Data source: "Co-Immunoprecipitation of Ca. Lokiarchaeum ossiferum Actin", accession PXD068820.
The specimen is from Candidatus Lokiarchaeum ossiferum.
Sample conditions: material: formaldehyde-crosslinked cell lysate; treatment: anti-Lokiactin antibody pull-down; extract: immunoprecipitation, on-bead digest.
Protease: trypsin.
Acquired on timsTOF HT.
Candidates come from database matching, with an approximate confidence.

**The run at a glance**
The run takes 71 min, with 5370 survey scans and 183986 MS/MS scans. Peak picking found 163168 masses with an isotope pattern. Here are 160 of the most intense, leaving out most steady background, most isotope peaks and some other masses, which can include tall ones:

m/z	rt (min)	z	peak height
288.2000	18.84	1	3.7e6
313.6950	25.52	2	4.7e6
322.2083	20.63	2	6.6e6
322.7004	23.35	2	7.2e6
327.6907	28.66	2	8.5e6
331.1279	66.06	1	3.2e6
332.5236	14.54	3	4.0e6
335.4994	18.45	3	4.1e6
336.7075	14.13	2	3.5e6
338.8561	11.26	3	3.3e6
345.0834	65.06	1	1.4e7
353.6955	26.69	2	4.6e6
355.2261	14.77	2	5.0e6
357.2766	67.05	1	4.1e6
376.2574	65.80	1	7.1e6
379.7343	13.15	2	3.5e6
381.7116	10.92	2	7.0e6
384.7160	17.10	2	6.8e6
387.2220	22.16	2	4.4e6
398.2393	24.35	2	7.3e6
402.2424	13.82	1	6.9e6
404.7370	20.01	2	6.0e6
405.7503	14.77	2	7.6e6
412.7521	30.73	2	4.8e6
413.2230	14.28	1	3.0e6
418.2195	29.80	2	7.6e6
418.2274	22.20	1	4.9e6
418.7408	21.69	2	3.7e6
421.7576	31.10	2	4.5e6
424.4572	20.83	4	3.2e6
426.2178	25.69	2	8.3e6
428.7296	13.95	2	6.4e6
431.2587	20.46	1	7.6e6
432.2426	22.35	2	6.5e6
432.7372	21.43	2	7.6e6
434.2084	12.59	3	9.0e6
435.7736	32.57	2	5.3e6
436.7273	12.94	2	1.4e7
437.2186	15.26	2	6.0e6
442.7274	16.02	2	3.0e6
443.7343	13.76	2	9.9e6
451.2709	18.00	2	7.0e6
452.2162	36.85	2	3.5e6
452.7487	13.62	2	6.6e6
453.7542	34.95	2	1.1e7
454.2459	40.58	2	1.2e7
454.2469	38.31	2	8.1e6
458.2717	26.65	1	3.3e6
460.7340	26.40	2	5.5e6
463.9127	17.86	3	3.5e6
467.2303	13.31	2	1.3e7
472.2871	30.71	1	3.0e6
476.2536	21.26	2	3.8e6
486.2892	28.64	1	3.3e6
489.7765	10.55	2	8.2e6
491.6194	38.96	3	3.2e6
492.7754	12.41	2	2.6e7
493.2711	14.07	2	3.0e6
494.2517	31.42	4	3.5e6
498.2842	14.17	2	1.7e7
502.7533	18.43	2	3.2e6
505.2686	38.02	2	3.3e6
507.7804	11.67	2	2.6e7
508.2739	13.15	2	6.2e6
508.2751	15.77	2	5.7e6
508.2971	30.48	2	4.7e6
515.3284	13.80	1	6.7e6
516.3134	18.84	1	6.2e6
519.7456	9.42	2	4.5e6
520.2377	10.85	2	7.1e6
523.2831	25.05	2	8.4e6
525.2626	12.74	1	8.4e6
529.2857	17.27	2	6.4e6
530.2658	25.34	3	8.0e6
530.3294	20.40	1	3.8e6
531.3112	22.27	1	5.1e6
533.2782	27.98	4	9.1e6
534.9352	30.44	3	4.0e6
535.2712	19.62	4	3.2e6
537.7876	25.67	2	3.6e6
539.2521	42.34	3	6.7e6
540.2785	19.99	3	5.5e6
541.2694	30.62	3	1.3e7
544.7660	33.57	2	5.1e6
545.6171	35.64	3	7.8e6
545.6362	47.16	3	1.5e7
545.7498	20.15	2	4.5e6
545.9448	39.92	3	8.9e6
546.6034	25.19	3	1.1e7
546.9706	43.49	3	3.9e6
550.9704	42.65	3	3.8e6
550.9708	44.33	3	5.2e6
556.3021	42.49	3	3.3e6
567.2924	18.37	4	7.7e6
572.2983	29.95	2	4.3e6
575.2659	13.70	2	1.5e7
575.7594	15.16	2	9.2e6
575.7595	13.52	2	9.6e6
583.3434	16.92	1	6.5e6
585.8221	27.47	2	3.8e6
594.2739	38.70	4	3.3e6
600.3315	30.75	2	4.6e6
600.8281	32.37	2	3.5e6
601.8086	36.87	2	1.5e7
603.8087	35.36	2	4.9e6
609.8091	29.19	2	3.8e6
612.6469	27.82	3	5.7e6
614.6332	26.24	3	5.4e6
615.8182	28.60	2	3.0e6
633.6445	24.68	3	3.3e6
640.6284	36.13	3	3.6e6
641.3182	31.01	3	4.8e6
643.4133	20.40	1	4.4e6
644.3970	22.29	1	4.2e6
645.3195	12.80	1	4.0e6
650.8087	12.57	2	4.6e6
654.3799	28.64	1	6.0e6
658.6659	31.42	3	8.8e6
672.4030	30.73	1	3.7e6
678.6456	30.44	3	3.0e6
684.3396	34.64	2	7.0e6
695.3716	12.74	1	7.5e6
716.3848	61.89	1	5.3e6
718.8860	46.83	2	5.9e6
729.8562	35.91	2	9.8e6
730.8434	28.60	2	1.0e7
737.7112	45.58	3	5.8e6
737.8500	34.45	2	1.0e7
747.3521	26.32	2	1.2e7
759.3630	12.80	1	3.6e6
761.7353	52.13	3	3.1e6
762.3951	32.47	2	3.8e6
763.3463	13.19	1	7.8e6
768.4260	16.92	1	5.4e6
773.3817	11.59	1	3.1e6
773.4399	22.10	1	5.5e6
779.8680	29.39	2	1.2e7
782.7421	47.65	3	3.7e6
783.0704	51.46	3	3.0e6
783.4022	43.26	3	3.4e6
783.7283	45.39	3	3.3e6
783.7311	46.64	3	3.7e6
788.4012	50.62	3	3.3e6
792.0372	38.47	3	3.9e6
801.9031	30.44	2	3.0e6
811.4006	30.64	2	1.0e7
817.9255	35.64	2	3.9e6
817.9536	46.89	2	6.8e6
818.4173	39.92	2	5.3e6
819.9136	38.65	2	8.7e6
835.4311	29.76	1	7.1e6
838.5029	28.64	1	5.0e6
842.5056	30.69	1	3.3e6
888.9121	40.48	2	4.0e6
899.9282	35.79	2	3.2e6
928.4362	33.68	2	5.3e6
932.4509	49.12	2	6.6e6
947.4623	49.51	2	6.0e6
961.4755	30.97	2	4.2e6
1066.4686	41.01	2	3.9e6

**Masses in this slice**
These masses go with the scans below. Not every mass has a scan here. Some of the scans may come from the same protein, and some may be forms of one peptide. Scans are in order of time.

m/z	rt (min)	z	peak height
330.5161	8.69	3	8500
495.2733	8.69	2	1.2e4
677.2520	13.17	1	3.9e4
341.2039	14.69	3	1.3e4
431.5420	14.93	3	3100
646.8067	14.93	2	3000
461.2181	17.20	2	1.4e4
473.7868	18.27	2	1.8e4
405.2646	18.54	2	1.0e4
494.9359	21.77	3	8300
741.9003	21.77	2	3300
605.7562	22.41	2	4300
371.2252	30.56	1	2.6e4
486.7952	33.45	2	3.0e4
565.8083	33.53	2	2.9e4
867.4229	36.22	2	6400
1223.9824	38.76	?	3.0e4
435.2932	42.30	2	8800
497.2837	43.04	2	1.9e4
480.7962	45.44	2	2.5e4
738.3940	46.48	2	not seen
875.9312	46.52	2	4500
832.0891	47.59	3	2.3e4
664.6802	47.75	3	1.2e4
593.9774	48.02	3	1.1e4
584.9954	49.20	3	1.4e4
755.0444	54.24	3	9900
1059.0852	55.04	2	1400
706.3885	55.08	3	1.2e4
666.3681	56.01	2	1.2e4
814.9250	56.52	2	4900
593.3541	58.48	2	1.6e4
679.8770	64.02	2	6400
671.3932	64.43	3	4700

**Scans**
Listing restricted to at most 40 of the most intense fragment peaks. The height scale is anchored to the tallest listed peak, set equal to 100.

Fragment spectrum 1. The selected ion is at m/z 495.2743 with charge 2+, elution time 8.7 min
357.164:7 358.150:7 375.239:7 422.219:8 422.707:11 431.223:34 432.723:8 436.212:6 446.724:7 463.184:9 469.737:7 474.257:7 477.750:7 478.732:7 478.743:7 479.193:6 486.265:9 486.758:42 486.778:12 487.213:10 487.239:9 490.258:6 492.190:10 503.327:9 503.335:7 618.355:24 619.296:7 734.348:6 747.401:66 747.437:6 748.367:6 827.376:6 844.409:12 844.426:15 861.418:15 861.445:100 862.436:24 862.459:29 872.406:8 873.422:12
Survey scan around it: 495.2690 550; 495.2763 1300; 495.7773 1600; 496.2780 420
Labelled peaks:
503.33 → y4
618.36 → y5 +D
747.40 → y6 +E
861.45 → y7 +N
431.22 → y7++
487.21 → b4
422.22 → b7++ +ISR
844.41 → y7-NH3
422.71 → y7-NH3++
486.27 → precursor-H2O++
486.76 → precursor-NH3++
Possible peptides:
- KNEDISRK 99%
Protein: Transcription regulator TrmB N-terminal domain-containing protein (NEF87_000855, A0ABY6HMF9)

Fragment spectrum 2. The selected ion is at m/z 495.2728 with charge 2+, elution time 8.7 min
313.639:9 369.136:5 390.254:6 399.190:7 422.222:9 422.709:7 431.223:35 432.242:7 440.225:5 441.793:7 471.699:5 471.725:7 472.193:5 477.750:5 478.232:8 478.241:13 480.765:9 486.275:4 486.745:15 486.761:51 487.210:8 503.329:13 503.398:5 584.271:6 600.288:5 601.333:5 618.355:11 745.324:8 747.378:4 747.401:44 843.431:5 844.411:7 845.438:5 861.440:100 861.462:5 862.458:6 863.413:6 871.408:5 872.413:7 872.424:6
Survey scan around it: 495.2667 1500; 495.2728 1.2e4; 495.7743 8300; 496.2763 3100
Same precursor as scan 1 and at about the same time. Recurring here: scan 1's b4, b7++, y4, y5, y6, y7 and y7++.
Labelled peaks:
503.33 → y4
618.36 → y5 +D
747.40 → y6 +E
861.44 → y7 +N
431.22 → y7++
487.21 → b4
600.29 → b5 +I
843.43 → b7 +SR
422.22 → b7++
601.33 → y5-NH3
844.41 → y7-NH3
422.71 → y7-NH3++
486.28 → precursor-H2O++
486.76 → precursor-NH3++
Possible peptides:
- KNEDISRK 99%
Protein: Transcription regulator TrmB N-terminal domain-containing protein (NEF87_000855, A0ABY6HMF9)

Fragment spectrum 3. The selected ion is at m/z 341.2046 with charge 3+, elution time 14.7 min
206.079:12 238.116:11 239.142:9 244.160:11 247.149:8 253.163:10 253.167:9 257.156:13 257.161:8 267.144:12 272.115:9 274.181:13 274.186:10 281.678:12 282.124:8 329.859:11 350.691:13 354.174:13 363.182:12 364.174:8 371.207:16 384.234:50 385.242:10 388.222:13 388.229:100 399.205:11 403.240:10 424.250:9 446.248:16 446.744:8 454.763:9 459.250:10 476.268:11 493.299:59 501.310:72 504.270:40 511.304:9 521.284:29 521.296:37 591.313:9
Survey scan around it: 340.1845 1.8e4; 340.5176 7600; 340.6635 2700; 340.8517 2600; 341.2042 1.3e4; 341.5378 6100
Labelled peaks:
274.19 → y2 +VR
388.23 → y3 +N
501.31 → y4 +I
454.76 → y7++ +RNH
384.23 → b3 +IRN
521.30 → b4 +H
424.25 → b7++ +INV
257.16 → y2-NH3
371.21 → y3-NH3
446.25 → y7-NH3++
253.17 → b2-NH3
504.27 → b4-NH3
493.30 → a4
511.30 → precursor++
Possible peptides:
- IRNHINVR 99%
Protein: Transcription regulator TrmB N-terminal domain-containing protein (NEF87_000855, A0ABY6HMF9)

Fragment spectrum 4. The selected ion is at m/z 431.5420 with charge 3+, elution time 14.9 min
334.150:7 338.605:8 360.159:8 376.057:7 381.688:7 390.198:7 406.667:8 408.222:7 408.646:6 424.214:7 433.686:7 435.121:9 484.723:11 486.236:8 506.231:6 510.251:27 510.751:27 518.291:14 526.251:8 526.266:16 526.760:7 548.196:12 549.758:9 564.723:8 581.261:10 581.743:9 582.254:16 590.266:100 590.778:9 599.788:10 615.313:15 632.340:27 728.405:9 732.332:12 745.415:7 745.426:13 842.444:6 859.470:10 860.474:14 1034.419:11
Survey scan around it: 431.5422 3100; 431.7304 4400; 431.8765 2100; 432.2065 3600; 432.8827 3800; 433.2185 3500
Labelled peaks:
390.20 → y3 +QDK
518.29 → y4 +K
632.34 → y5 +N
745.42 → y6 +I
859.47 → y7 +N
510.25 → y8++ +C(+57.02)
590.27 → y9++ +C(+57.02)
548.20 → b4
615.31 → y5-NH3
728.41 → y6-NH3
842.44 → y7-NH3
581.26 → y9-H2O++
581.74 → y9-NH3++
510.75 → y8++ M+1
Possible peptides:
- IC(+57.02)C(+57.02)NINKQDK 99%
Protein: Transcription regulator TrmB N-terminal domain-containing protein (NEF87_000855, A0ABY6HMF9)

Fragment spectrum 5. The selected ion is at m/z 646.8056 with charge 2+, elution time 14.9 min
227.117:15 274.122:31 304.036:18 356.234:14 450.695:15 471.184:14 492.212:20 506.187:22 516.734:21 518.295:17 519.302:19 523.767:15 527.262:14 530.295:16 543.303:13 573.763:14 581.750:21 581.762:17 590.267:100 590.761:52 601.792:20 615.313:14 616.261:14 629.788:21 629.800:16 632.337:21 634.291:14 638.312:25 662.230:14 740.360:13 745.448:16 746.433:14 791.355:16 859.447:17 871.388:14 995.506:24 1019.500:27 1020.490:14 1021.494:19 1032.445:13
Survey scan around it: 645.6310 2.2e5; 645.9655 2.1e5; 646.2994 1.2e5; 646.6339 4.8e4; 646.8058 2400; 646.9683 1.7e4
The same neutral mass as scan 4, in a different charge state and at about the same time. Shared peaks include scan 4's y4, y5 and y9++.
Labelled peaks:
518.30 → y4
632.34 → y5 +N
1019.50 → y8 +C(+57.02)NI
590.27 → y9++ +C(+57.02)
274.12 → b2 +IC(+57.02)
615.31 → y5-NH3
581.75 → y9-NH3++
Possible peptides:
- IC(+57.02)C(+57.02)NINKQDK 99%
Protein: Transcription regulator TrmB N-terminal domain-containing protein (NEF87_000855, A0ABY6HMF9)

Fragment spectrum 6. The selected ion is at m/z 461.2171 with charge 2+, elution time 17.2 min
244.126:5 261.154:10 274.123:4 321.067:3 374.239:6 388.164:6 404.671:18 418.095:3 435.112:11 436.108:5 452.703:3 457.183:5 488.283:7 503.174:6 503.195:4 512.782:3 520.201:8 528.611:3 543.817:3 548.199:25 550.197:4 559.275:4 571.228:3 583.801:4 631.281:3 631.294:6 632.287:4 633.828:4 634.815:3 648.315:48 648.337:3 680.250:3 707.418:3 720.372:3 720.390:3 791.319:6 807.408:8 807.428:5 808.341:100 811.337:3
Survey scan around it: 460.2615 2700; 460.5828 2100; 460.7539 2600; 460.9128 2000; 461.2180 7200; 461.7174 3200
Relative to scan 5, the neutral mass is about 371.18 Da lighter. The peaks in common include that scan's b2. Moved by the same mass, divided by the ion's charge: that scan's y5 to 261.15 (y2 here), y8 to 648.32 (y5 here), y9++ to 404.67 (y6++ here).
Labelled peaks:
261.15 → y2 +NK
374.24 → y3 +I
488.28 → y4 +N
648.32 → y5 +C(+57.02)
808.34 → y6 +C(+57.02)
404.67 → y6++
274.12 → b2 +IC(+57.02)
548.20 → b4 +C(+57.02)N
244.13 → y2-NH3
631.28 → y5-NH3
791.32 → y6-NH3
520.20 → a4
452.70 → precursor-NH3++
321.07 → C(+57.02)C(+57.02) internal
388.16 → C(+57.02)NI internal
435.11 → C(+57.02)C(+57.02)N internal
Possible peptides:
- IC(+57.02)C(+57.02)NINK 99%
Protein: Transcription regulator TrmB N-terminal domain-containing protein (NEF87_000855, A0ABY6HMF9)

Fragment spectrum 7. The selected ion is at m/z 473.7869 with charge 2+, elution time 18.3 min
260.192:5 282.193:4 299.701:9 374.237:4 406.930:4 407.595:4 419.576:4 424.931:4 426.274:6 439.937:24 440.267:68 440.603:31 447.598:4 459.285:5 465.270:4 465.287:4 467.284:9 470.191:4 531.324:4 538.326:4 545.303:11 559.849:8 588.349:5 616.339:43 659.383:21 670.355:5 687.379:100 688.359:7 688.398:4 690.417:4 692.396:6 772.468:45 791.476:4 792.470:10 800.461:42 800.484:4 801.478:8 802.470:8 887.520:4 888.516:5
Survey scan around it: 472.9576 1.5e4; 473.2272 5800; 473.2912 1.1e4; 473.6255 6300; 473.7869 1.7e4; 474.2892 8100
Labelled peaks:
545.30 → b5
616.34 → b6 +A
687.38 → b7 +A
800.46 → b8 +I
772.47 → y8-H2O
440.27 → b4-H2O
670.36 → b7-NH3
588.35 → a6
659.38 → a7
465.27 → precursor-NH3++
Possible peptides:
- RTLSSAAIK 85%
Protein: Transcription regulator TrmB N-terminal domain-containing protein (NEF87_000855, A0ABY6HMF9)

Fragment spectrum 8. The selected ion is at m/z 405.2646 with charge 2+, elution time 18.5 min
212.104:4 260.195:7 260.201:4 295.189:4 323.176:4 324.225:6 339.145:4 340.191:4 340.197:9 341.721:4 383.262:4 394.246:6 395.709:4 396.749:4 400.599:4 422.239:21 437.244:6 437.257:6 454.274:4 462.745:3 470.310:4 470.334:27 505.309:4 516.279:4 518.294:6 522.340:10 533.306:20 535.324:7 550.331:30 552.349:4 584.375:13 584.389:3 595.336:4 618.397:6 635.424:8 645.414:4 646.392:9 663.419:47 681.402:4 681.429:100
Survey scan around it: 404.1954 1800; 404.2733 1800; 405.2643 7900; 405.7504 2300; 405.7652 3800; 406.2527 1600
Labelled peaks:
260.20 → y2 +IK
470.33 → y4 +PL
584.38 → y5 +N
681.43 → y6 +P
340.20 → b3 +KPN
437.26 → b4 +P
550.33 → b5 +L
663.42 → b6 +I
323.18 → b3-NH3
533.31 → b5-NH3
645.41 → b6-H2O
646.39 → b6-NH3
522.34 → a5
635.42 → a6
396.75 → precursor-NH3++
212.10 → PN internal
324.23 → PLI internal
422.24 → PNPL internal
535.32 → PNPLI internal
Possible peptides:
- KPNPLIK 99%
Protein: Transcription regulator TrmB N-terminal domain-containing protein (NEF87_000855, A0ABY6HMF9)

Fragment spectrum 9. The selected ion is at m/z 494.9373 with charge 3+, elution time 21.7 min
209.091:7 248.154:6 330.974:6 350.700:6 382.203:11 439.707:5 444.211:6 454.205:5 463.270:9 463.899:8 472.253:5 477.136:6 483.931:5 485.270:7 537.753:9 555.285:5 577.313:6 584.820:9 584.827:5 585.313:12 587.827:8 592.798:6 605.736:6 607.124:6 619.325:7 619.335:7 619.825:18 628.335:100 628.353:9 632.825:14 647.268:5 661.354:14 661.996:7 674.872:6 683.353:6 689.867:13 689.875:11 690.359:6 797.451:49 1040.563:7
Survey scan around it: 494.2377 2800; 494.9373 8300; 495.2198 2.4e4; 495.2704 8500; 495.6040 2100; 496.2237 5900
Labelled peaks:
248.15 → y2 +TK
350.70 → y6++
797.45 → y7 +P
463.27 → y8++ +K
1040.56 → y9 +D
584.82 → y10++ +Q
628.34 → y11++ +S
619.34 → y11-H2O++
619.83 → y11-NH3++
Possible peptides:
- NISQDKPPQNITK 99%
Protein: Transcription regulator TrmB N-terminal domain-containing protein (NEF87_000855, A0ABY6HMF9)

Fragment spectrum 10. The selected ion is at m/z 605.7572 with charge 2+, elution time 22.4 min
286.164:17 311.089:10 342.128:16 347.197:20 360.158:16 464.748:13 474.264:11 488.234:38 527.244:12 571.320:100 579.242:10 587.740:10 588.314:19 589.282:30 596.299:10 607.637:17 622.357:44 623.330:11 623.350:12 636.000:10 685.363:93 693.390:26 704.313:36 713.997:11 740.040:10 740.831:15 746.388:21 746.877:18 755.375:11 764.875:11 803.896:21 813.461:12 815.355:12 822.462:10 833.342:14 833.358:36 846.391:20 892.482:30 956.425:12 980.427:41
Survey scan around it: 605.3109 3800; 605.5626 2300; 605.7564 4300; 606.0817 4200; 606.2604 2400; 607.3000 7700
Labelled peaks:
488.23 → y4
589.28 → y5 +T
704.31 → y6 +D
833.36 → y7 +E
980.43 → y8 +F
815.36 → y7-H2O
360.16 → b3-H2O
Possible peptides:
- ETFEDTPEDK 99%
Protein: Transcription regulator TrmB N-terminal domain-containing protein (NEF87_000855, A0ABY6HMF9)

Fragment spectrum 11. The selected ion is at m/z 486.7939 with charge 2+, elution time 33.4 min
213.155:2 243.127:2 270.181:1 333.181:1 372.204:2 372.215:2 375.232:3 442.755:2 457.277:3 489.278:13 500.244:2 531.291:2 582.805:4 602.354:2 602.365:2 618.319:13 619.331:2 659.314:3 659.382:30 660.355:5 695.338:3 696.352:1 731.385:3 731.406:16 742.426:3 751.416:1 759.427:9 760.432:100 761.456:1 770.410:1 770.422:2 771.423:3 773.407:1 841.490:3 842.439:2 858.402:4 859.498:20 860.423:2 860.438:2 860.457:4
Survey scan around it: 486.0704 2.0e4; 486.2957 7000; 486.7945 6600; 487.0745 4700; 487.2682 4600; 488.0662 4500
Labelled peaks:
375.23 → y3 +SLR
489.28 → y4 +N
602.37 → y5 +I
659.38 → y6 +G
760.43 → y7 +T
859.50 → y8 +V
742.43 → y7-H2O
372.20 → y7-NH3++
841.49 → y8-H2O
Possible peptides:
- IVTGINSLR 99%
Protein: Transcription regulator TrmB N-terminal domain-containing protein (NEF87_000855, A0ABY6HMF9)

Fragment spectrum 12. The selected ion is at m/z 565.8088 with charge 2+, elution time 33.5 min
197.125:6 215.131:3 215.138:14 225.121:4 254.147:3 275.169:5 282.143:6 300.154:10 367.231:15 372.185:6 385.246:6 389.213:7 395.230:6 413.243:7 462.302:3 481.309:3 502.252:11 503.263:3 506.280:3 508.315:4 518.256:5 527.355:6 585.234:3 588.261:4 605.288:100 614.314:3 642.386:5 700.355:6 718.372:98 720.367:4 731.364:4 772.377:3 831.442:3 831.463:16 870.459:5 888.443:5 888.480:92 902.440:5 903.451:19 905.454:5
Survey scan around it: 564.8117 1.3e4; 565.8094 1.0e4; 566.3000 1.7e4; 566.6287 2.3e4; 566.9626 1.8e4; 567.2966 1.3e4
Labelled peaks:
275.17 → y3 +AGK
389.21 → y4 +N
518.26 → y5 +E
605.29 → y6 +S
718.37 → y7 +I
831.46 → y8 +L
888.48 → y9 +G
300.15 → b3 +EIG
413.24 → b4 +L
372.19 → y4-NH3
588.26 → y6-NH3
700.36 → y7-H2O
870.46 → y9-H2O
225.12 → b2-H2O
282.14 → b3-H2O
395.23 → b4-H2O
508.32 → b5-H2O
215.14 → a2
385.25 → a4
Possible peptides:
- EIGLISENAGK 99%
Protein: Transcription regulator TrmB N-terminal domain-containing protein (NEF87_000855, A0ABY6HMF9)

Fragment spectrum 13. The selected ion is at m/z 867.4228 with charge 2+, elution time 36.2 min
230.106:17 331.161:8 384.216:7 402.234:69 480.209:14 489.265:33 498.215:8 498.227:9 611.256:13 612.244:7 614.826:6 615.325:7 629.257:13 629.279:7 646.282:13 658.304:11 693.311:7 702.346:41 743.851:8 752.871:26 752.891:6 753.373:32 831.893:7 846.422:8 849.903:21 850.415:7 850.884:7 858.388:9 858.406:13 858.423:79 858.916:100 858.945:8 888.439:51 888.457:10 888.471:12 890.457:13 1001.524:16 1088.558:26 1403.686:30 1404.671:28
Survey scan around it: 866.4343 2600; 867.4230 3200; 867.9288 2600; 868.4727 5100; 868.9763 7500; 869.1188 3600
Labelled peaks:
402.23 → y4
489.27 → y5 +S
888.44 → y9
1001.52 → y10 +I
1088.56 → y11 +S
1403.69 → y14 +PSM
702.35 → y14++
752.87 → y15++ +T
331.16 → b3 +QTT
646.28 → b6 +PSM
498.22 → b5-NH3
629.26 → b6-NH3
858.42 → precursor-H2O++
858.92 → precursor-NH3++
753.37 → y15++ M+1
Possible peptides:
- QTTPSMSIGDNISPASK 90%
Protein: Transcription regulator TrmB N-terminal domain-containing protein (NEF87_000855, A0ABY6HMF9)

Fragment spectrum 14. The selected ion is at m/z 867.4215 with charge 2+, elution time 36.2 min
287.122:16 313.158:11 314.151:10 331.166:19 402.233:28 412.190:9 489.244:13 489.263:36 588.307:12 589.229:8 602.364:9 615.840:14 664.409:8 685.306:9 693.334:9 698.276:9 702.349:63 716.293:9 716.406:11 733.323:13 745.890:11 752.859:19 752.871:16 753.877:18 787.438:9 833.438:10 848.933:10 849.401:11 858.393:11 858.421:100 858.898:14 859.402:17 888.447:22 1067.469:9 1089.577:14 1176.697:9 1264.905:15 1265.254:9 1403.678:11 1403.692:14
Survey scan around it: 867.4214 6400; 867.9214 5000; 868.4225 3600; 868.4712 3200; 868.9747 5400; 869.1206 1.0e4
Same precursor as scan 13 and at about the same time. Shared peaks include that scan's b3, y4, y5, y9, y14, y14++ and y15++.
Labelled peaks:
402.23 → y4
489.26 → y5 +S
602.36 → y6 +I
716.41 → y7 +N
888.45 → y9 +GD
1403.68 → y14
702.35 → y14++
752.87 → y15++ +T
331.17 → b3 +QTT
733.32 → b7
693.33 → y14-H2O++
313.16 → b3-H2O
716.29 → b7-NH3
858.42 → precursor-H2O++
858.90 → precursor-NH3++
859.40 → precursor-NH3++ M+1
Possible peptides:
- QTTPSMSIGDNISPASK 90%
Protein: Transcription regulator TrmB N-terminal domain-containing protein (NEF87_000855, A0ABY6HMF9)

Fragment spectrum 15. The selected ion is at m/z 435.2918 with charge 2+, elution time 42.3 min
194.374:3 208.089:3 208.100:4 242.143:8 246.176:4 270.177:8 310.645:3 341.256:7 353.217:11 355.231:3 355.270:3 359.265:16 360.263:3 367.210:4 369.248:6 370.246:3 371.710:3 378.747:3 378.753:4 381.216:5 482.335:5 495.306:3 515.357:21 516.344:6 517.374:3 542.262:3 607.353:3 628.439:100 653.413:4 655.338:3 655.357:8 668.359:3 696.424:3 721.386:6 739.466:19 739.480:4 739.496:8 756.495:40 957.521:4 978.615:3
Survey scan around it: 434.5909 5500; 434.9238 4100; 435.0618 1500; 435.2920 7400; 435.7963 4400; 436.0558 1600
Labelled peaks:
359.27 → y3 +IVK
515.36 → y5 +GV
628.44 → y6 +L
756.50 → y7 +Q
378.75 → y7++
355.23 → b3 +LQL
341.26 → y3-H2O
739.47 → y7-NH3
370.25 → y7-NH3++
369.25 → GVIV internal
Possible peptides:
- LQLGVIVK 95%
Protein: Transcription regulator TrmB N-terminal domain-containing protein (NEF87_000855, A0ABY6HMF9)

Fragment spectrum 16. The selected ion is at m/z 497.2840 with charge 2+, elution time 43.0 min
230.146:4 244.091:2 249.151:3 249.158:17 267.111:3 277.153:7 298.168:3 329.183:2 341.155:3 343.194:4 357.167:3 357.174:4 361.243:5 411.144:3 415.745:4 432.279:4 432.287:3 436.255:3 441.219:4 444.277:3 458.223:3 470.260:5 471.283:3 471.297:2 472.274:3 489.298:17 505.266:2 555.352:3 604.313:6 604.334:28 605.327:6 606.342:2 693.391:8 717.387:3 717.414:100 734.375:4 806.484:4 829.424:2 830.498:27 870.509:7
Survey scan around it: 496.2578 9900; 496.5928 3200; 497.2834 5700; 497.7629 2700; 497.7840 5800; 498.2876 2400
Labelled peaks:
361.24 → y3 +LTK
489.30 → y4 +Q
604.33 → y5 +D
717.41 → y6 +L
830.50 → y7 +L
415.75 → y7++
277.15 → b2 +YL
505.27 → b4 +LD
230.15 → y2-H2O
471.30 → y4-H2O
472.27 → y4-NH3
249.16 → a2
244.09 → DQ internal
343.19 → QLT internal
357.17 → LDQ internal
458.22 → DQLT internal
470.26 → LLDQ internal
Possible peptides:
- YLLDQLTK 99%
Protein: Transcription regulator TrmB N-terminal domain-containing protein (NEF87_000855, A0ABY6HMF9)

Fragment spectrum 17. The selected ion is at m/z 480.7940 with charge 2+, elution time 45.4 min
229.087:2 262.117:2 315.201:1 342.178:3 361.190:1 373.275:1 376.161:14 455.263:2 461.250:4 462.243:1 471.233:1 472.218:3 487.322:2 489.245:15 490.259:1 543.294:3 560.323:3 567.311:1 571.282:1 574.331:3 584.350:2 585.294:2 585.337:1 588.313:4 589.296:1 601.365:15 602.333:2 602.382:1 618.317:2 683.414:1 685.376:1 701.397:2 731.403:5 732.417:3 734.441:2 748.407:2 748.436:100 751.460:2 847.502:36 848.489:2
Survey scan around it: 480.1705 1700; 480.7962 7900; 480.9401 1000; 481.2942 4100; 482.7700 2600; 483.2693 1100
Labelled peaks:
487.32 → y4
601.37 → y5 +N
748.44 → y6 +F
847.50 → y7 +V
588.31 → b5
701.40 → b6 +I
731.40 → y6-NH3
571.28 → b5-NH3
262.12 → FN internal
342.18 → NNI internal
376.16 → FNN internal
455.26 → NNIL internal
489.25 → FNNI internal
Possible peptides:
- IVFNNILK 99%
Protein: Transcription regulator TrmB N-terminal domain-containing protein (NEF87_000855, A0ABY6HMF9)

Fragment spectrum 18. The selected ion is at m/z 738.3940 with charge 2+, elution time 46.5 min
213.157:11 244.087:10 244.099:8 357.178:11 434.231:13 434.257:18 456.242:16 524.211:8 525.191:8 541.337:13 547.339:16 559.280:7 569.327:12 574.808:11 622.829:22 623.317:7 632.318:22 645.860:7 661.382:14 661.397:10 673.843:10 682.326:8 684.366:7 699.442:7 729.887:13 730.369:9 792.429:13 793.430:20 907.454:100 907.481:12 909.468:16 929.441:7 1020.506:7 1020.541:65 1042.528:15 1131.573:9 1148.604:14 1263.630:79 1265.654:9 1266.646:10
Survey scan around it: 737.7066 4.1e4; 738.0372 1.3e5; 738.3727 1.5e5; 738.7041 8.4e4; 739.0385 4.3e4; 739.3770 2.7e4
Labelled peaks:
434.26 → y4
547.34 → y5 +I
661.38 → y6 +N
792.43 → y7 +M
907.45 → y8 +D
1020.54 → y9 +L
1148.60 → y10 +Q
574.81 → y10++
1263.63 → y11 +D
632.32 → y11++
213.16 → b2 +IV
456.24 → b4 +DQ
569.33 → b5 +L
684.37 → b6 +D
929.44 → b8 +MN
1042.53 → b9 +I
1131.57 → y10-NH3
623.32 → y11-H2O++
541.34 → a5
729.89 → precursor-NH3++
357.18 → DQL internal
Possible peptides:
- IVDQLDMNISSIK 99%
Protein: Transcription regulator TrmB N-terminal domain-containing protein (NEF87_000855, A0ABY6HMF9)

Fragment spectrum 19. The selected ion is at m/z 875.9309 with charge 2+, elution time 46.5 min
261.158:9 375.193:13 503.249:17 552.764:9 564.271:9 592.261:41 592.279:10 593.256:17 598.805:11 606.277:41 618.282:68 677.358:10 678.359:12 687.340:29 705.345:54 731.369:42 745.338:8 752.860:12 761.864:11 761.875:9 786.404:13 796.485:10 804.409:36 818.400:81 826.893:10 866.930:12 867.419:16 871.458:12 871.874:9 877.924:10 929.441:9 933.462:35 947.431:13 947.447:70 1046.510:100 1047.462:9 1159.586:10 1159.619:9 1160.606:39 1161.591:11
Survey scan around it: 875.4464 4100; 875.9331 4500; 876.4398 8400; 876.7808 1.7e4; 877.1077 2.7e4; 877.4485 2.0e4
Labelled peaks:
261.16 → y2 +NK
375.19 → y3 +N
503.25 → y4 +Q
618.28 → y5 +D
731.37 → y6 +I
818.40 → y7 +S
947.45 → y8 +E
1046.51 → y9 +V
1159.59 → y10 +I
761.88 → y13++ +SFE
592.26 → b5
705.35 → b6 +I
804.41 → b7 +V
933.46 → b8 +E
929.44 → y8-H2O
752.86 → y13-H2O++
687.34 → b6-H2O
786.40 → b7-H2O
866.93 → precursor-H2O++
867.42 → precursor-NH3++
Possible peptides:
- VESFEIVESIDQNNK 99%
Protein: Transcription regulator TrmB N-terminal domain-containing protein (NEF87_000855, A0ABY6HMF9)

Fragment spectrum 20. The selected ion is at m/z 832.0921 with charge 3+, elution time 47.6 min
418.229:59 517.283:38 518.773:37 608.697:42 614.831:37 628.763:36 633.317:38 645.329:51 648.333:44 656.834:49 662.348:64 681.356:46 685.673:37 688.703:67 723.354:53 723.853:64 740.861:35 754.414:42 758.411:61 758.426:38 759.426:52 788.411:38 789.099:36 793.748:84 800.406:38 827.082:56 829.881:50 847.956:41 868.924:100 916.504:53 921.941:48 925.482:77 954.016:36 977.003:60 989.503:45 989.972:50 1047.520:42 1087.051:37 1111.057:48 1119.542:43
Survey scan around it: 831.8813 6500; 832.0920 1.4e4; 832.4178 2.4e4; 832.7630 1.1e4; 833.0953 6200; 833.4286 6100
Labelled peaks:
517.28 → y4
645.33 → y5 +Q
758.41 → y6 +L
662.35 → y11++
793.75 → y20+++
800.41 → b14++
868.92 → b15++ +H
925.48 → b16++ +L
989.50 → b17++ +Q
Possible peptides:
- DISDQRDLLDESLVHLQNQQK 90%
Protein: Transcription regulator TrmB N-terminal domain-containing protein (NEF87_000855, A0ABY6HMF9)

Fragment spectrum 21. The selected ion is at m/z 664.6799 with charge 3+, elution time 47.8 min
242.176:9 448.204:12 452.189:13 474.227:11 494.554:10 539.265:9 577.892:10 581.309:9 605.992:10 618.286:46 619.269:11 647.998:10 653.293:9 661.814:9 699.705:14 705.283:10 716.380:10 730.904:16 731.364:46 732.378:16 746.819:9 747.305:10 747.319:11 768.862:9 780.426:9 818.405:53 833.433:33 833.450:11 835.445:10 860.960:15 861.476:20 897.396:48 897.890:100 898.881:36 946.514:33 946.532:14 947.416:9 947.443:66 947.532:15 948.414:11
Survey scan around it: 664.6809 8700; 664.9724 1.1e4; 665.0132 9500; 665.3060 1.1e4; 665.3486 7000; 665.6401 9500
Relative to scan 19, the neutral mass is about 241.17 Da heavier. Shared peaks include scan 19's y5, y6, y7 and y8. Shifted by that mass: that scan's b5 to 833.43 (b7 here), b6 to 946.53 (b8 here).
Labelled peaks:
618.29 → y5
731.36 → y6 +I
818.41 → y7 +S
947.44 → y8 +E
474.23 → y8++
833.43 → b7
946.53 → b8 +I
947.53 → b8 M+1
Possible peptides:
- LKVESFEIVESIDQNNK 90%
Protein: Transcription regulator TrmB N-terminal domain-containing protein (NEF87_000855, A0ABY6HMF9)

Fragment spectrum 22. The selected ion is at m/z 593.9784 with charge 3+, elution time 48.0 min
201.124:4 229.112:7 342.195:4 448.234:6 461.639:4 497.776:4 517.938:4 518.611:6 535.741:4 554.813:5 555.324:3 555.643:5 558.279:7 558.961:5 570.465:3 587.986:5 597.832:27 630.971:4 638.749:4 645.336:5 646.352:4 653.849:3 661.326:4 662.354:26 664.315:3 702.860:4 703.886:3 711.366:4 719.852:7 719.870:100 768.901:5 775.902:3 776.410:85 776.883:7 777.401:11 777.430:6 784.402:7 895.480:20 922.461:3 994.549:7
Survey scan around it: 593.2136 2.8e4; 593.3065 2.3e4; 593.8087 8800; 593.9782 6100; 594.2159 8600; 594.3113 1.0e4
Labelled peaks:
645.34 → y5
895.48 → y7 +HL
448.23 → y7++
994.55 → y8 +V
497.78 → y8++
597.83 → y10++ +SL
662.35 → y11++ +E
719.87 → y12++ +D
776.41 → y13++ +L
653.85 → y11-NH3++
711.37 → y12-NH3++
201.12 → a2
587.99 → precursor-H2O+++
Possible peptides:
- DLLDESLVHLQNQQK 99%
Protein: Transcription regulator TrmB N-terminal domain-containing protein (NEF87_000855, A0ABY6HMF9)

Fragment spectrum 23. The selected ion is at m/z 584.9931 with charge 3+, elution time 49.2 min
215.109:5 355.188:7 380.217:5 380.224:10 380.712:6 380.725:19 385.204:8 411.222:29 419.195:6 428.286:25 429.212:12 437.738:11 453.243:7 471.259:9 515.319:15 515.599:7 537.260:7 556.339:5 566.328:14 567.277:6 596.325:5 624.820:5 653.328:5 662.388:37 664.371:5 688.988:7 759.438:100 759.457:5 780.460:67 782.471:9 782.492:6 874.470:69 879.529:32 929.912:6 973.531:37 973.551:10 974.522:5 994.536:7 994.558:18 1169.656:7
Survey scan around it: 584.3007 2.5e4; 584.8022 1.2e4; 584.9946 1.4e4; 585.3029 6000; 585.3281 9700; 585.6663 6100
Labelled peaks:
428.29 → y4
515.32 → y5 +S
662.39 → y6 +F
759.44 → y7 +P
380.22 → y7++
874.47 → y8 +D
437.74 → y8++
973.53 → y9 +V
1169.66 → y11 +PV
471.26 → b5
780.46 → b8 +IPV
879.53 → b9 +V
994.56 → b10 +D
453.24 → b5-H2O
566.33 → b6-H2O
664.37 → b7-NH3
411.22 → PVVD internal
429.21 → PFSP internal
Possible peptides:
- KAPSSIPVVDPFSPALK 90%
Protein: Transcription regulator TrmB N-terminal domain-containing protein (NEF87_000855, A0ABY6HMF9)

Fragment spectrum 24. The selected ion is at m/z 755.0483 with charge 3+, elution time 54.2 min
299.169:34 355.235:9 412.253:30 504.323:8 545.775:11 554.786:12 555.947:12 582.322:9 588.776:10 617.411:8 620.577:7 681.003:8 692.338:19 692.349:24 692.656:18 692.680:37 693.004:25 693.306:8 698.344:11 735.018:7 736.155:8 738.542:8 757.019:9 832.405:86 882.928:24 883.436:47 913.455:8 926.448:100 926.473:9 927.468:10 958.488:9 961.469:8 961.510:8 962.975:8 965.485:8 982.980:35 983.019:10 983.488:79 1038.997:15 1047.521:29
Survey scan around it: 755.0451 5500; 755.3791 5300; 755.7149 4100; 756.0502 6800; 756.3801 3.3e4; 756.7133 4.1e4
Labelled peaks:
832.41 → y14++
882.93 → y15++ +T
926.45 → y16++ +S
982.98 → y17++ +I
698.34 → y18+++ +Q
299.17 → b3 +GIQ
412.25 → b4 +I
913.46 → b9
582.32 → b6-H2O
355.24 → IQI internal
883.44 → y15++ M+1
983.49 → y17++ M+1
Possible peptides:
- GIQISTPTDLHTSFLNFEDK 90%
Protein: Transcription regulator TrmB N-terminal domain-containing protein (NEF87_000855, A0ABY6HMF9)

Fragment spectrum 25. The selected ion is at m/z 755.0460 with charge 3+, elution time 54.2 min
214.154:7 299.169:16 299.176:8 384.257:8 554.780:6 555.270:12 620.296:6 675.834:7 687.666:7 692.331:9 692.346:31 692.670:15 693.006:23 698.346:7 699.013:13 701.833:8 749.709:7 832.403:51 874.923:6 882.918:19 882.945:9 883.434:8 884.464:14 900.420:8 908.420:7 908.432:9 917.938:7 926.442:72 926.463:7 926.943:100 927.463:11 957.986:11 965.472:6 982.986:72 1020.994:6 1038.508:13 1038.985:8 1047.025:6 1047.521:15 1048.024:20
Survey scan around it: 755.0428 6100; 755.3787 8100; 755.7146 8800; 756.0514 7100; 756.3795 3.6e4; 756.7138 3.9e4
The same precursor as scan 24 and at about the same time. The peaks in common include that scan's b3, y14++, y15++, y16++, y17++ and y18+++.
Labelled peaks:
675.83 → y11++
832.40 → y14++ +PTD
882.92 → y15++ +T
926.44 → y16++ +S
982.99 → y17++ +I
1047.03 → y18++ +Q
698.35 → y18+++
299.17 → b3 +GIQ
917.94 → y16-NH3++
1038.51 → y18-NH3++
926.94 → y16++ M+1
1047.52 → y18++ M+1
1048.02 → y18++ M+2
Possible peptides:
- GIQISTPTDLHTSFLNFEDK 90%
Protein: Transcription regulator TrmB N-terminal domain-containing protein (NEF87_000855, A0ABY6HMF9)

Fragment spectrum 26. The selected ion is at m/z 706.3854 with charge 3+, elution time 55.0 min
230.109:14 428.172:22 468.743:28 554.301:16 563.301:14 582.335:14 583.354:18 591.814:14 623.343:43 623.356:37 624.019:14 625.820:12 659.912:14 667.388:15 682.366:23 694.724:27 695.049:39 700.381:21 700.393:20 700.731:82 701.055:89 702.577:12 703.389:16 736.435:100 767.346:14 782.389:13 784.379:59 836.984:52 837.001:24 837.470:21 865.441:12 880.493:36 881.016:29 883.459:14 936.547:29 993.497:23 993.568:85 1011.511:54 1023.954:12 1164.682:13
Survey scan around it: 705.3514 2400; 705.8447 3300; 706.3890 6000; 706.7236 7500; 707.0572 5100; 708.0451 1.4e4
Labelled peaks:
623.36 → y5
736.44 → y6 +L
936.55 → y8 +SI
993.57 → y9 +G
582.34 → y11++ +GI
667.39 → y13++ +VA
836.98 → y16++ +PLE
880.49 → y17++ +S
784.38 → b7
883.46 → b8 +V
1011.51 → b10 +AG
428.17 → b4-NH3
767.35 → b7-NH3
865.44 → b8-H2O
993.50 → b10-H2O
700.39 → precursor-H2O+++
Possible peptides:
- QTQSPLEVAGIGSILPEHIK 99%
Protein: Transcription regulator TrmB N-terminal domain-containing protein (NEF87_000855, A0ABY6HMF9)

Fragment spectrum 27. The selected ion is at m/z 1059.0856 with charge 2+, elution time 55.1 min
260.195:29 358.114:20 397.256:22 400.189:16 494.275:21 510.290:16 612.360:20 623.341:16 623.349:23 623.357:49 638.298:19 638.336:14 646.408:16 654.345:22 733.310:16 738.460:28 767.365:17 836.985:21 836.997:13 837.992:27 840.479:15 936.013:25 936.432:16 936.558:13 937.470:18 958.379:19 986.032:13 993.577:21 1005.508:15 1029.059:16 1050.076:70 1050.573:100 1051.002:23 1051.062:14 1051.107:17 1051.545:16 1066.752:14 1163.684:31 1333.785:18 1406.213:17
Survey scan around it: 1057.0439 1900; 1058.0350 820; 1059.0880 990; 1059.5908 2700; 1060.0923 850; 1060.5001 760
The same neutral mass as scan 26, in a different charge state and at about the same time. The peaks in common include scan 26's y5, y8, y9 and y16++.
Labelled peaks:
260.20 → y2 +IK
397.26 → y3 +H
623.35 → y5 +PE
936.56 → y8 +SIL
993.58 → y9 +G
1163.68 → y11 +GI
1333.79 → y13 +VA
836.99 → y16++ +PLE
986.03 → b19++
936.01 → y18-NH3++
767.37 → b7-NH3
937.47 → b9-NH3
1050.08 → precursor-H2O++
1050.57 → precursor-NH3++
510.29 → PLEVA internal
Possible peptides:
- QTQSPLEVAGIGSILPEHIK 90%
Protein: Transcription regulator TrmB N-terminal domain-containing protein (NEF87_000855, A0ABY6HMF9)

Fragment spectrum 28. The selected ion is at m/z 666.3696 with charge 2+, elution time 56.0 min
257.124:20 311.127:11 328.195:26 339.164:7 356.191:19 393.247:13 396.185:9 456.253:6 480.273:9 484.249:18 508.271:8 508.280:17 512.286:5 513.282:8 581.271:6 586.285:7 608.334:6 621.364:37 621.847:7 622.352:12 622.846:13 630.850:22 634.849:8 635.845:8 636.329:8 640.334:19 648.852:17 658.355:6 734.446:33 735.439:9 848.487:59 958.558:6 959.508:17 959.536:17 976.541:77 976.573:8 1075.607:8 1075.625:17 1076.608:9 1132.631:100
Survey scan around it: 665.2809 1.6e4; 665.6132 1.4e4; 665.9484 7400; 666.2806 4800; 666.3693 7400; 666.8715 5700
Labelled peaks:
393.25 → y3 +FVK
508.28 → y4 +D
621.36 → y5 +L
734.45 → y6 +L
848.49 → y7 +N
976.54 → y8 +Q
1075.61 → y9 +V
1132.63 → y10 +G
630.85 → y11++ +Q
257.12 → b3 +AQG
356.19 → b4 +V
484.25 → b5 +Q
959.51 → y8-NH3
621.85 → y11-H2O++
339.16 → b4-NH3
581.27 → b6-NH3
328.20 → a4
456.25 → a5
1076.61 → y9 M+1
Possible peptides:
- AQGVQNLLDFVK 99%
Protein: Transcription regulator TrmB N-terminal domain-containing protein (NEF87_000855, A0ABY6HMF9)

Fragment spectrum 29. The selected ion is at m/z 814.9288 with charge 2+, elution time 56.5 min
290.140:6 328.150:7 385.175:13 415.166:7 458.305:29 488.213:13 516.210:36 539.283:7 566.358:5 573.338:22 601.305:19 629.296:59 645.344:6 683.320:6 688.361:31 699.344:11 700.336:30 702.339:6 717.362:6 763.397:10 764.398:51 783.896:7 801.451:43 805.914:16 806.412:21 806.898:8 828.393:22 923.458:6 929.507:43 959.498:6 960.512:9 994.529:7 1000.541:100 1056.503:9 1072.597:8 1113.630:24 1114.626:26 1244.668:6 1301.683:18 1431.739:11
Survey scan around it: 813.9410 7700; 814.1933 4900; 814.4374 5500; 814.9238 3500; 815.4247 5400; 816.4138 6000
Labelled peaks:
458.31 → y4
573.34 → y5 +D
688.36 → y6 +D
801.45 → y7 +L
929.51 → y8 +Q
1000.54 → y9 +A
1113.63 → y10 +I
1244.67 → y11 +M
1301.68 → y12 +G
764.40 → y14++ +PE
328.15 → b3 +TPE
385.18 → b4 +G
516.21 → b5 +M
629.30 → b6 +I
700.34 → b7 +A
828.39 → b8 +Q
1056.50 → b10 +LD
923.46 → b9-H2O
601.31 → a6
805.91 → precursor-H2O++
806.41 → precursor-NH3++
415.17 → PEGM internal
1114.63 → y10 M+1
Possible peptides:
- TPEGMIAQLDDGILR 90%
Protein: Transcription regulator TrmB N-terminal domain-containing protein (NEF87_000855, A0ABY6HMF9)

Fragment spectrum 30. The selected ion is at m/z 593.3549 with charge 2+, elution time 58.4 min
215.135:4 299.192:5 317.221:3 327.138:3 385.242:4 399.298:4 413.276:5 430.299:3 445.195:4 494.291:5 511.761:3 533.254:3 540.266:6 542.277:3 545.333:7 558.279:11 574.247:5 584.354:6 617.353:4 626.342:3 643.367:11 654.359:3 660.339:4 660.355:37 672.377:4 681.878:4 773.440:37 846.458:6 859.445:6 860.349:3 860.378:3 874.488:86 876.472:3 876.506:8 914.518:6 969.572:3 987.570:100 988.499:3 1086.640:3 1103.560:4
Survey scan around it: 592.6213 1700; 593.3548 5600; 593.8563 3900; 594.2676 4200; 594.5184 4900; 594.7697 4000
Labelled peaks:
317.22 → y3 +LGK
430.30 → y4 +I
545.33 → y5 +D
660.36 → y6 +D
773.44 → y7 +L
874.49 → y8 +T
987.57 → y9 +I
494.29 → y9++
1086.64 → y10 +V
413.28 → b4
969.57 → y9-H2O
584.35 → precursor-H2O++
445.20 → TLDD internal
Possible peptides:
- VVITLDDILGK 99%
Protein: Transcription regulator TrmB N-terminal domain-containing protein (NEF87_000855, A0ABY6HMF9)

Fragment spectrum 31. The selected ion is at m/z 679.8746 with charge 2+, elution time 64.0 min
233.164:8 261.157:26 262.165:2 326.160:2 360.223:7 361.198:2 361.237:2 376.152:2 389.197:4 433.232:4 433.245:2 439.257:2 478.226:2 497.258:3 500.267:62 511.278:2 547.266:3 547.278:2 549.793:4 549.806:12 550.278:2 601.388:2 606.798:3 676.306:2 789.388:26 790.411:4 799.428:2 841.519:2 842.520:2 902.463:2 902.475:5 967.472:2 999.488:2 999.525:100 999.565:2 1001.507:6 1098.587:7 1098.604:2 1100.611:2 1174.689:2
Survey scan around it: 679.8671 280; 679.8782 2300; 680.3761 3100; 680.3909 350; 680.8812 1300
Labelled peaks:
361.20 → y2 +WR
547.27 → y4 +DA
676.31 → y5 +E
789.39 → y6 +L
902.48 → y7 +I
999.53 → y8 +P
500.27 → y8++
1098.59 → y9 +V
549.81 → y9++
261.16 → b2 +IF
360.22 → b3 +V
233.16 → a2
Possible peptides:
- IFVPILEDAWR 99%
Protein: Transcription regulator TrmB N-terminal domain-containing protein (NEF87_000855, A0ABY6HMF9)

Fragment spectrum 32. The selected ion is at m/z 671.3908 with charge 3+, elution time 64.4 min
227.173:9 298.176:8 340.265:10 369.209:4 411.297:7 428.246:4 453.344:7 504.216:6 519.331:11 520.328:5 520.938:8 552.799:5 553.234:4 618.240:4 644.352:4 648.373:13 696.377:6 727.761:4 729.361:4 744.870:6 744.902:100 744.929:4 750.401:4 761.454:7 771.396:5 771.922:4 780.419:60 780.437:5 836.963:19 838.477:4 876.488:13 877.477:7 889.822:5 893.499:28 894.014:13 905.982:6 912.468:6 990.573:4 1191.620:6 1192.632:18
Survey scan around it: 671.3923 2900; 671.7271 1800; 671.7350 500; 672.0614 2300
Labelled peaks:
519.33 → y4
648.37 → y5 +E
761.45 → y6 +I
876.49 → y7 +D
552.80 → y9++ +DI
1191.62 → y10 +S
696.38 → y12++ +SL
744.90 → y13++ +P
780.42 → y14++ +A
836.96 → y15++ +L
893.50 → y16++ +I
227.17 → b2 +LL
340.27 → b3 +I
453.34 → b4 +L
644.35 → y11-NH3++
298.18 → PSL internal
411.30 → LILA internal
Possible peptides:
- LLILAPSLSDIDIEPFKK 99%
Protein: Transcription regulator TrmB N-terminal domain-containing protein (NEF87_000855, A0ABY6HMF9)

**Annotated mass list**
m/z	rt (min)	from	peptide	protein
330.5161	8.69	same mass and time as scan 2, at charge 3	KNEDISRK	Transcription regulator TrmB N-terminal domain-containing protein (A0ABY6HMF9)
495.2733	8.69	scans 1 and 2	KNEDISRK	Transcription regulator TrmB N-terminal domain-containing protein (A0ABY6HMF9)
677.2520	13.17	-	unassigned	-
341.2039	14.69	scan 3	IRNHINVR	Transcription regulator TrmB N-terminal domain-containing protein (A0ABY6HMF9)
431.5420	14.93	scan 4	IC(+57.02)C(+57.02)NINKQDK	Transcription regulator TrmB N-terminal domain-containing protein (A0ABY6HMF9)
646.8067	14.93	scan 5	IC(+57.02)C(+57.02)NINKQDK	Transcription regulator TrmB N-terminal domain-containing protein (A0ABY6HMF9)
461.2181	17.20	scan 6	IC(+57.02)C(+57.02)NINK	Transcription regulator TrmB N-terminal domain-containing protein (A0ABY6HMF9)
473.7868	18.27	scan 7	RTLSSAAIK	Transcription regulator TrmB N-terminal domain-containing protein (A0ABY6HMF9)
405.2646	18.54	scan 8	KPNPLIK	Transcription regulator TrmB N-terminal domain-containing protein (A0ABY6HMF9)
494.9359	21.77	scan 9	NISQDKPPQNITK	Transcription regulator TrmB N-terminal domain-containing protein (A0ABY6HMF9)
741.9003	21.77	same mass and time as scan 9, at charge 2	NISQDKPPQNITK	Transcription regulator TrmB N-terminal domain-containing protein (A0ABY6HMF9)
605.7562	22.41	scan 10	ETFEDTPEDK	Transcription regulator TrmB N-terminal domain-containing protein (A0ABY6HMF9)
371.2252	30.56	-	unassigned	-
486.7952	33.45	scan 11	IVTGINSLR	Transcription regulator TrmB N-terminal domain-containing protein (A0ABY6HMF9)
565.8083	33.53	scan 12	EIGLISENAGK	Transcription regulator TrmB N-terminal domain-containing protein (A0ABY6HMF9)
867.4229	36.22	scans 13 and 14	QTTPSMSIGDNISPASK	Transcription regulator TrmB N-terminal domain-containing protein (A0ABY6HMF9)
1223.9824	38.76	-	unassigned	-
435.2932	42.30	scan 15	LQLGVIVK	Transcription regulator TrmB N-terminal domain-containing protein (A0ABY6HMF9)
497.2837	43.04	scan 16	YLLDQLTK	Transcription regulator TrmB N-terminal domain-containing protein (A0ABY6HMF9)
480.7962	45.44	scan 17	IVFNNILK	Transcription regulator TrmB N-terminal domain-containing protein (A0ABY6HMF9)
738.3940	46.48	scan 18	IVDQLDMNISSIK	Transcription regulator TrmB N-terminal domain-containing protein (A0ABY6HMF9)
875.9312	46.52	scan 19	VESFEIVESIDQNNK	Transcription regulator TrmB N-terminal domain-containing protein (A0ABY6HMF9)
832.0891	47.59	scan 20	DISDQRDLLDESLVHLQNQQK	Transcription regulator TrmB N-terminal domain-containing protein (A0ABY6HMF9)
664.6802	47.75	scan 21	LKVESFEIVESIDQNNK	Transcription regulator TrmB N-terminal domain-containing protein (A0ABY6HMF9)
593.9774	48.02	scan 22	DLLDESLVHLQNQQK	Transcription regulator TrmB N-terminal domain-containing protein (A0ABY6HMF9)
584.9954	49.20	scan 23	KAPSSIPVVDPFSPALK	Transcription regulator TrmB N-terminal domain-containing protein (A0ABY6HMF9)
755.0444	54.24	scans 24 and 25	GIQISTPTDLHTSFLNFEDK	Transcription regulator TrmB N-terminal domain-containing protein (A0ABY6HMF9)
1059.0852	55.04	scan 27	QTQSPLEVAGIGSILPEHIK	Transcription regulator TrmB N-terminal domain-containing protein (A0ABY6HMF9)
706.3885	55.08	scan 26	QTQSPLEVAGIGSILPEHIK	Transcription regulator TrmB N-terminal domain-containing protein (A0ABY6HMF9)
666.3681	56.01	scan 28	AQGVQNLLDFVK	Transcription regulator TrmB N-terminal domain-containing protein (A0ABY6HMF9)
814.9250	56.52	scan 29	TPEGMIAQLDDGILR	Transcription regulator TrmB N-terminal domain-containing protein (A0ABY6HMF9)
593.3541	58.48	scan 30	VVITLDDILGK	Transcription regulator TrmB N-terminal domain-containing protein (A0ABY6HMF9)
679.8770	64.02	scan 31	IFVPILEDAWR	Transcription regulator TrmB N-terminal domain-containing protein (A0ABY6HMF9)
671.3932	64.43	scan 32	LLILAPSLSDIDIEPFKK	Transcription regulator TrmB N-terminal domain-containing protein (A0ABY6HMF9)

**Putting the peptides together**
- Scans 1, 2, 3, 4, 5, 6, 7, 8, 9, 10, 11, 12, 13, 14, 15, 16, 17, 18, 19, 20, 21, 22, 23, 24, 25, 26, 27, 28, 29, 30, 31 and 32: 27 peptides of Transcription regulator TrmB N-terminal domain-containing protein (NEF87_000855, A0ABY6HMF9). These scans cover residues 57-81, 166-197, 209-238, 270-277, 308-326, 375-398, 420-434, 439-474, 520-550, 572-578, 624-632, 636-645, 656-668, 696-712, 754-770 and 816-823 of its 894 residues.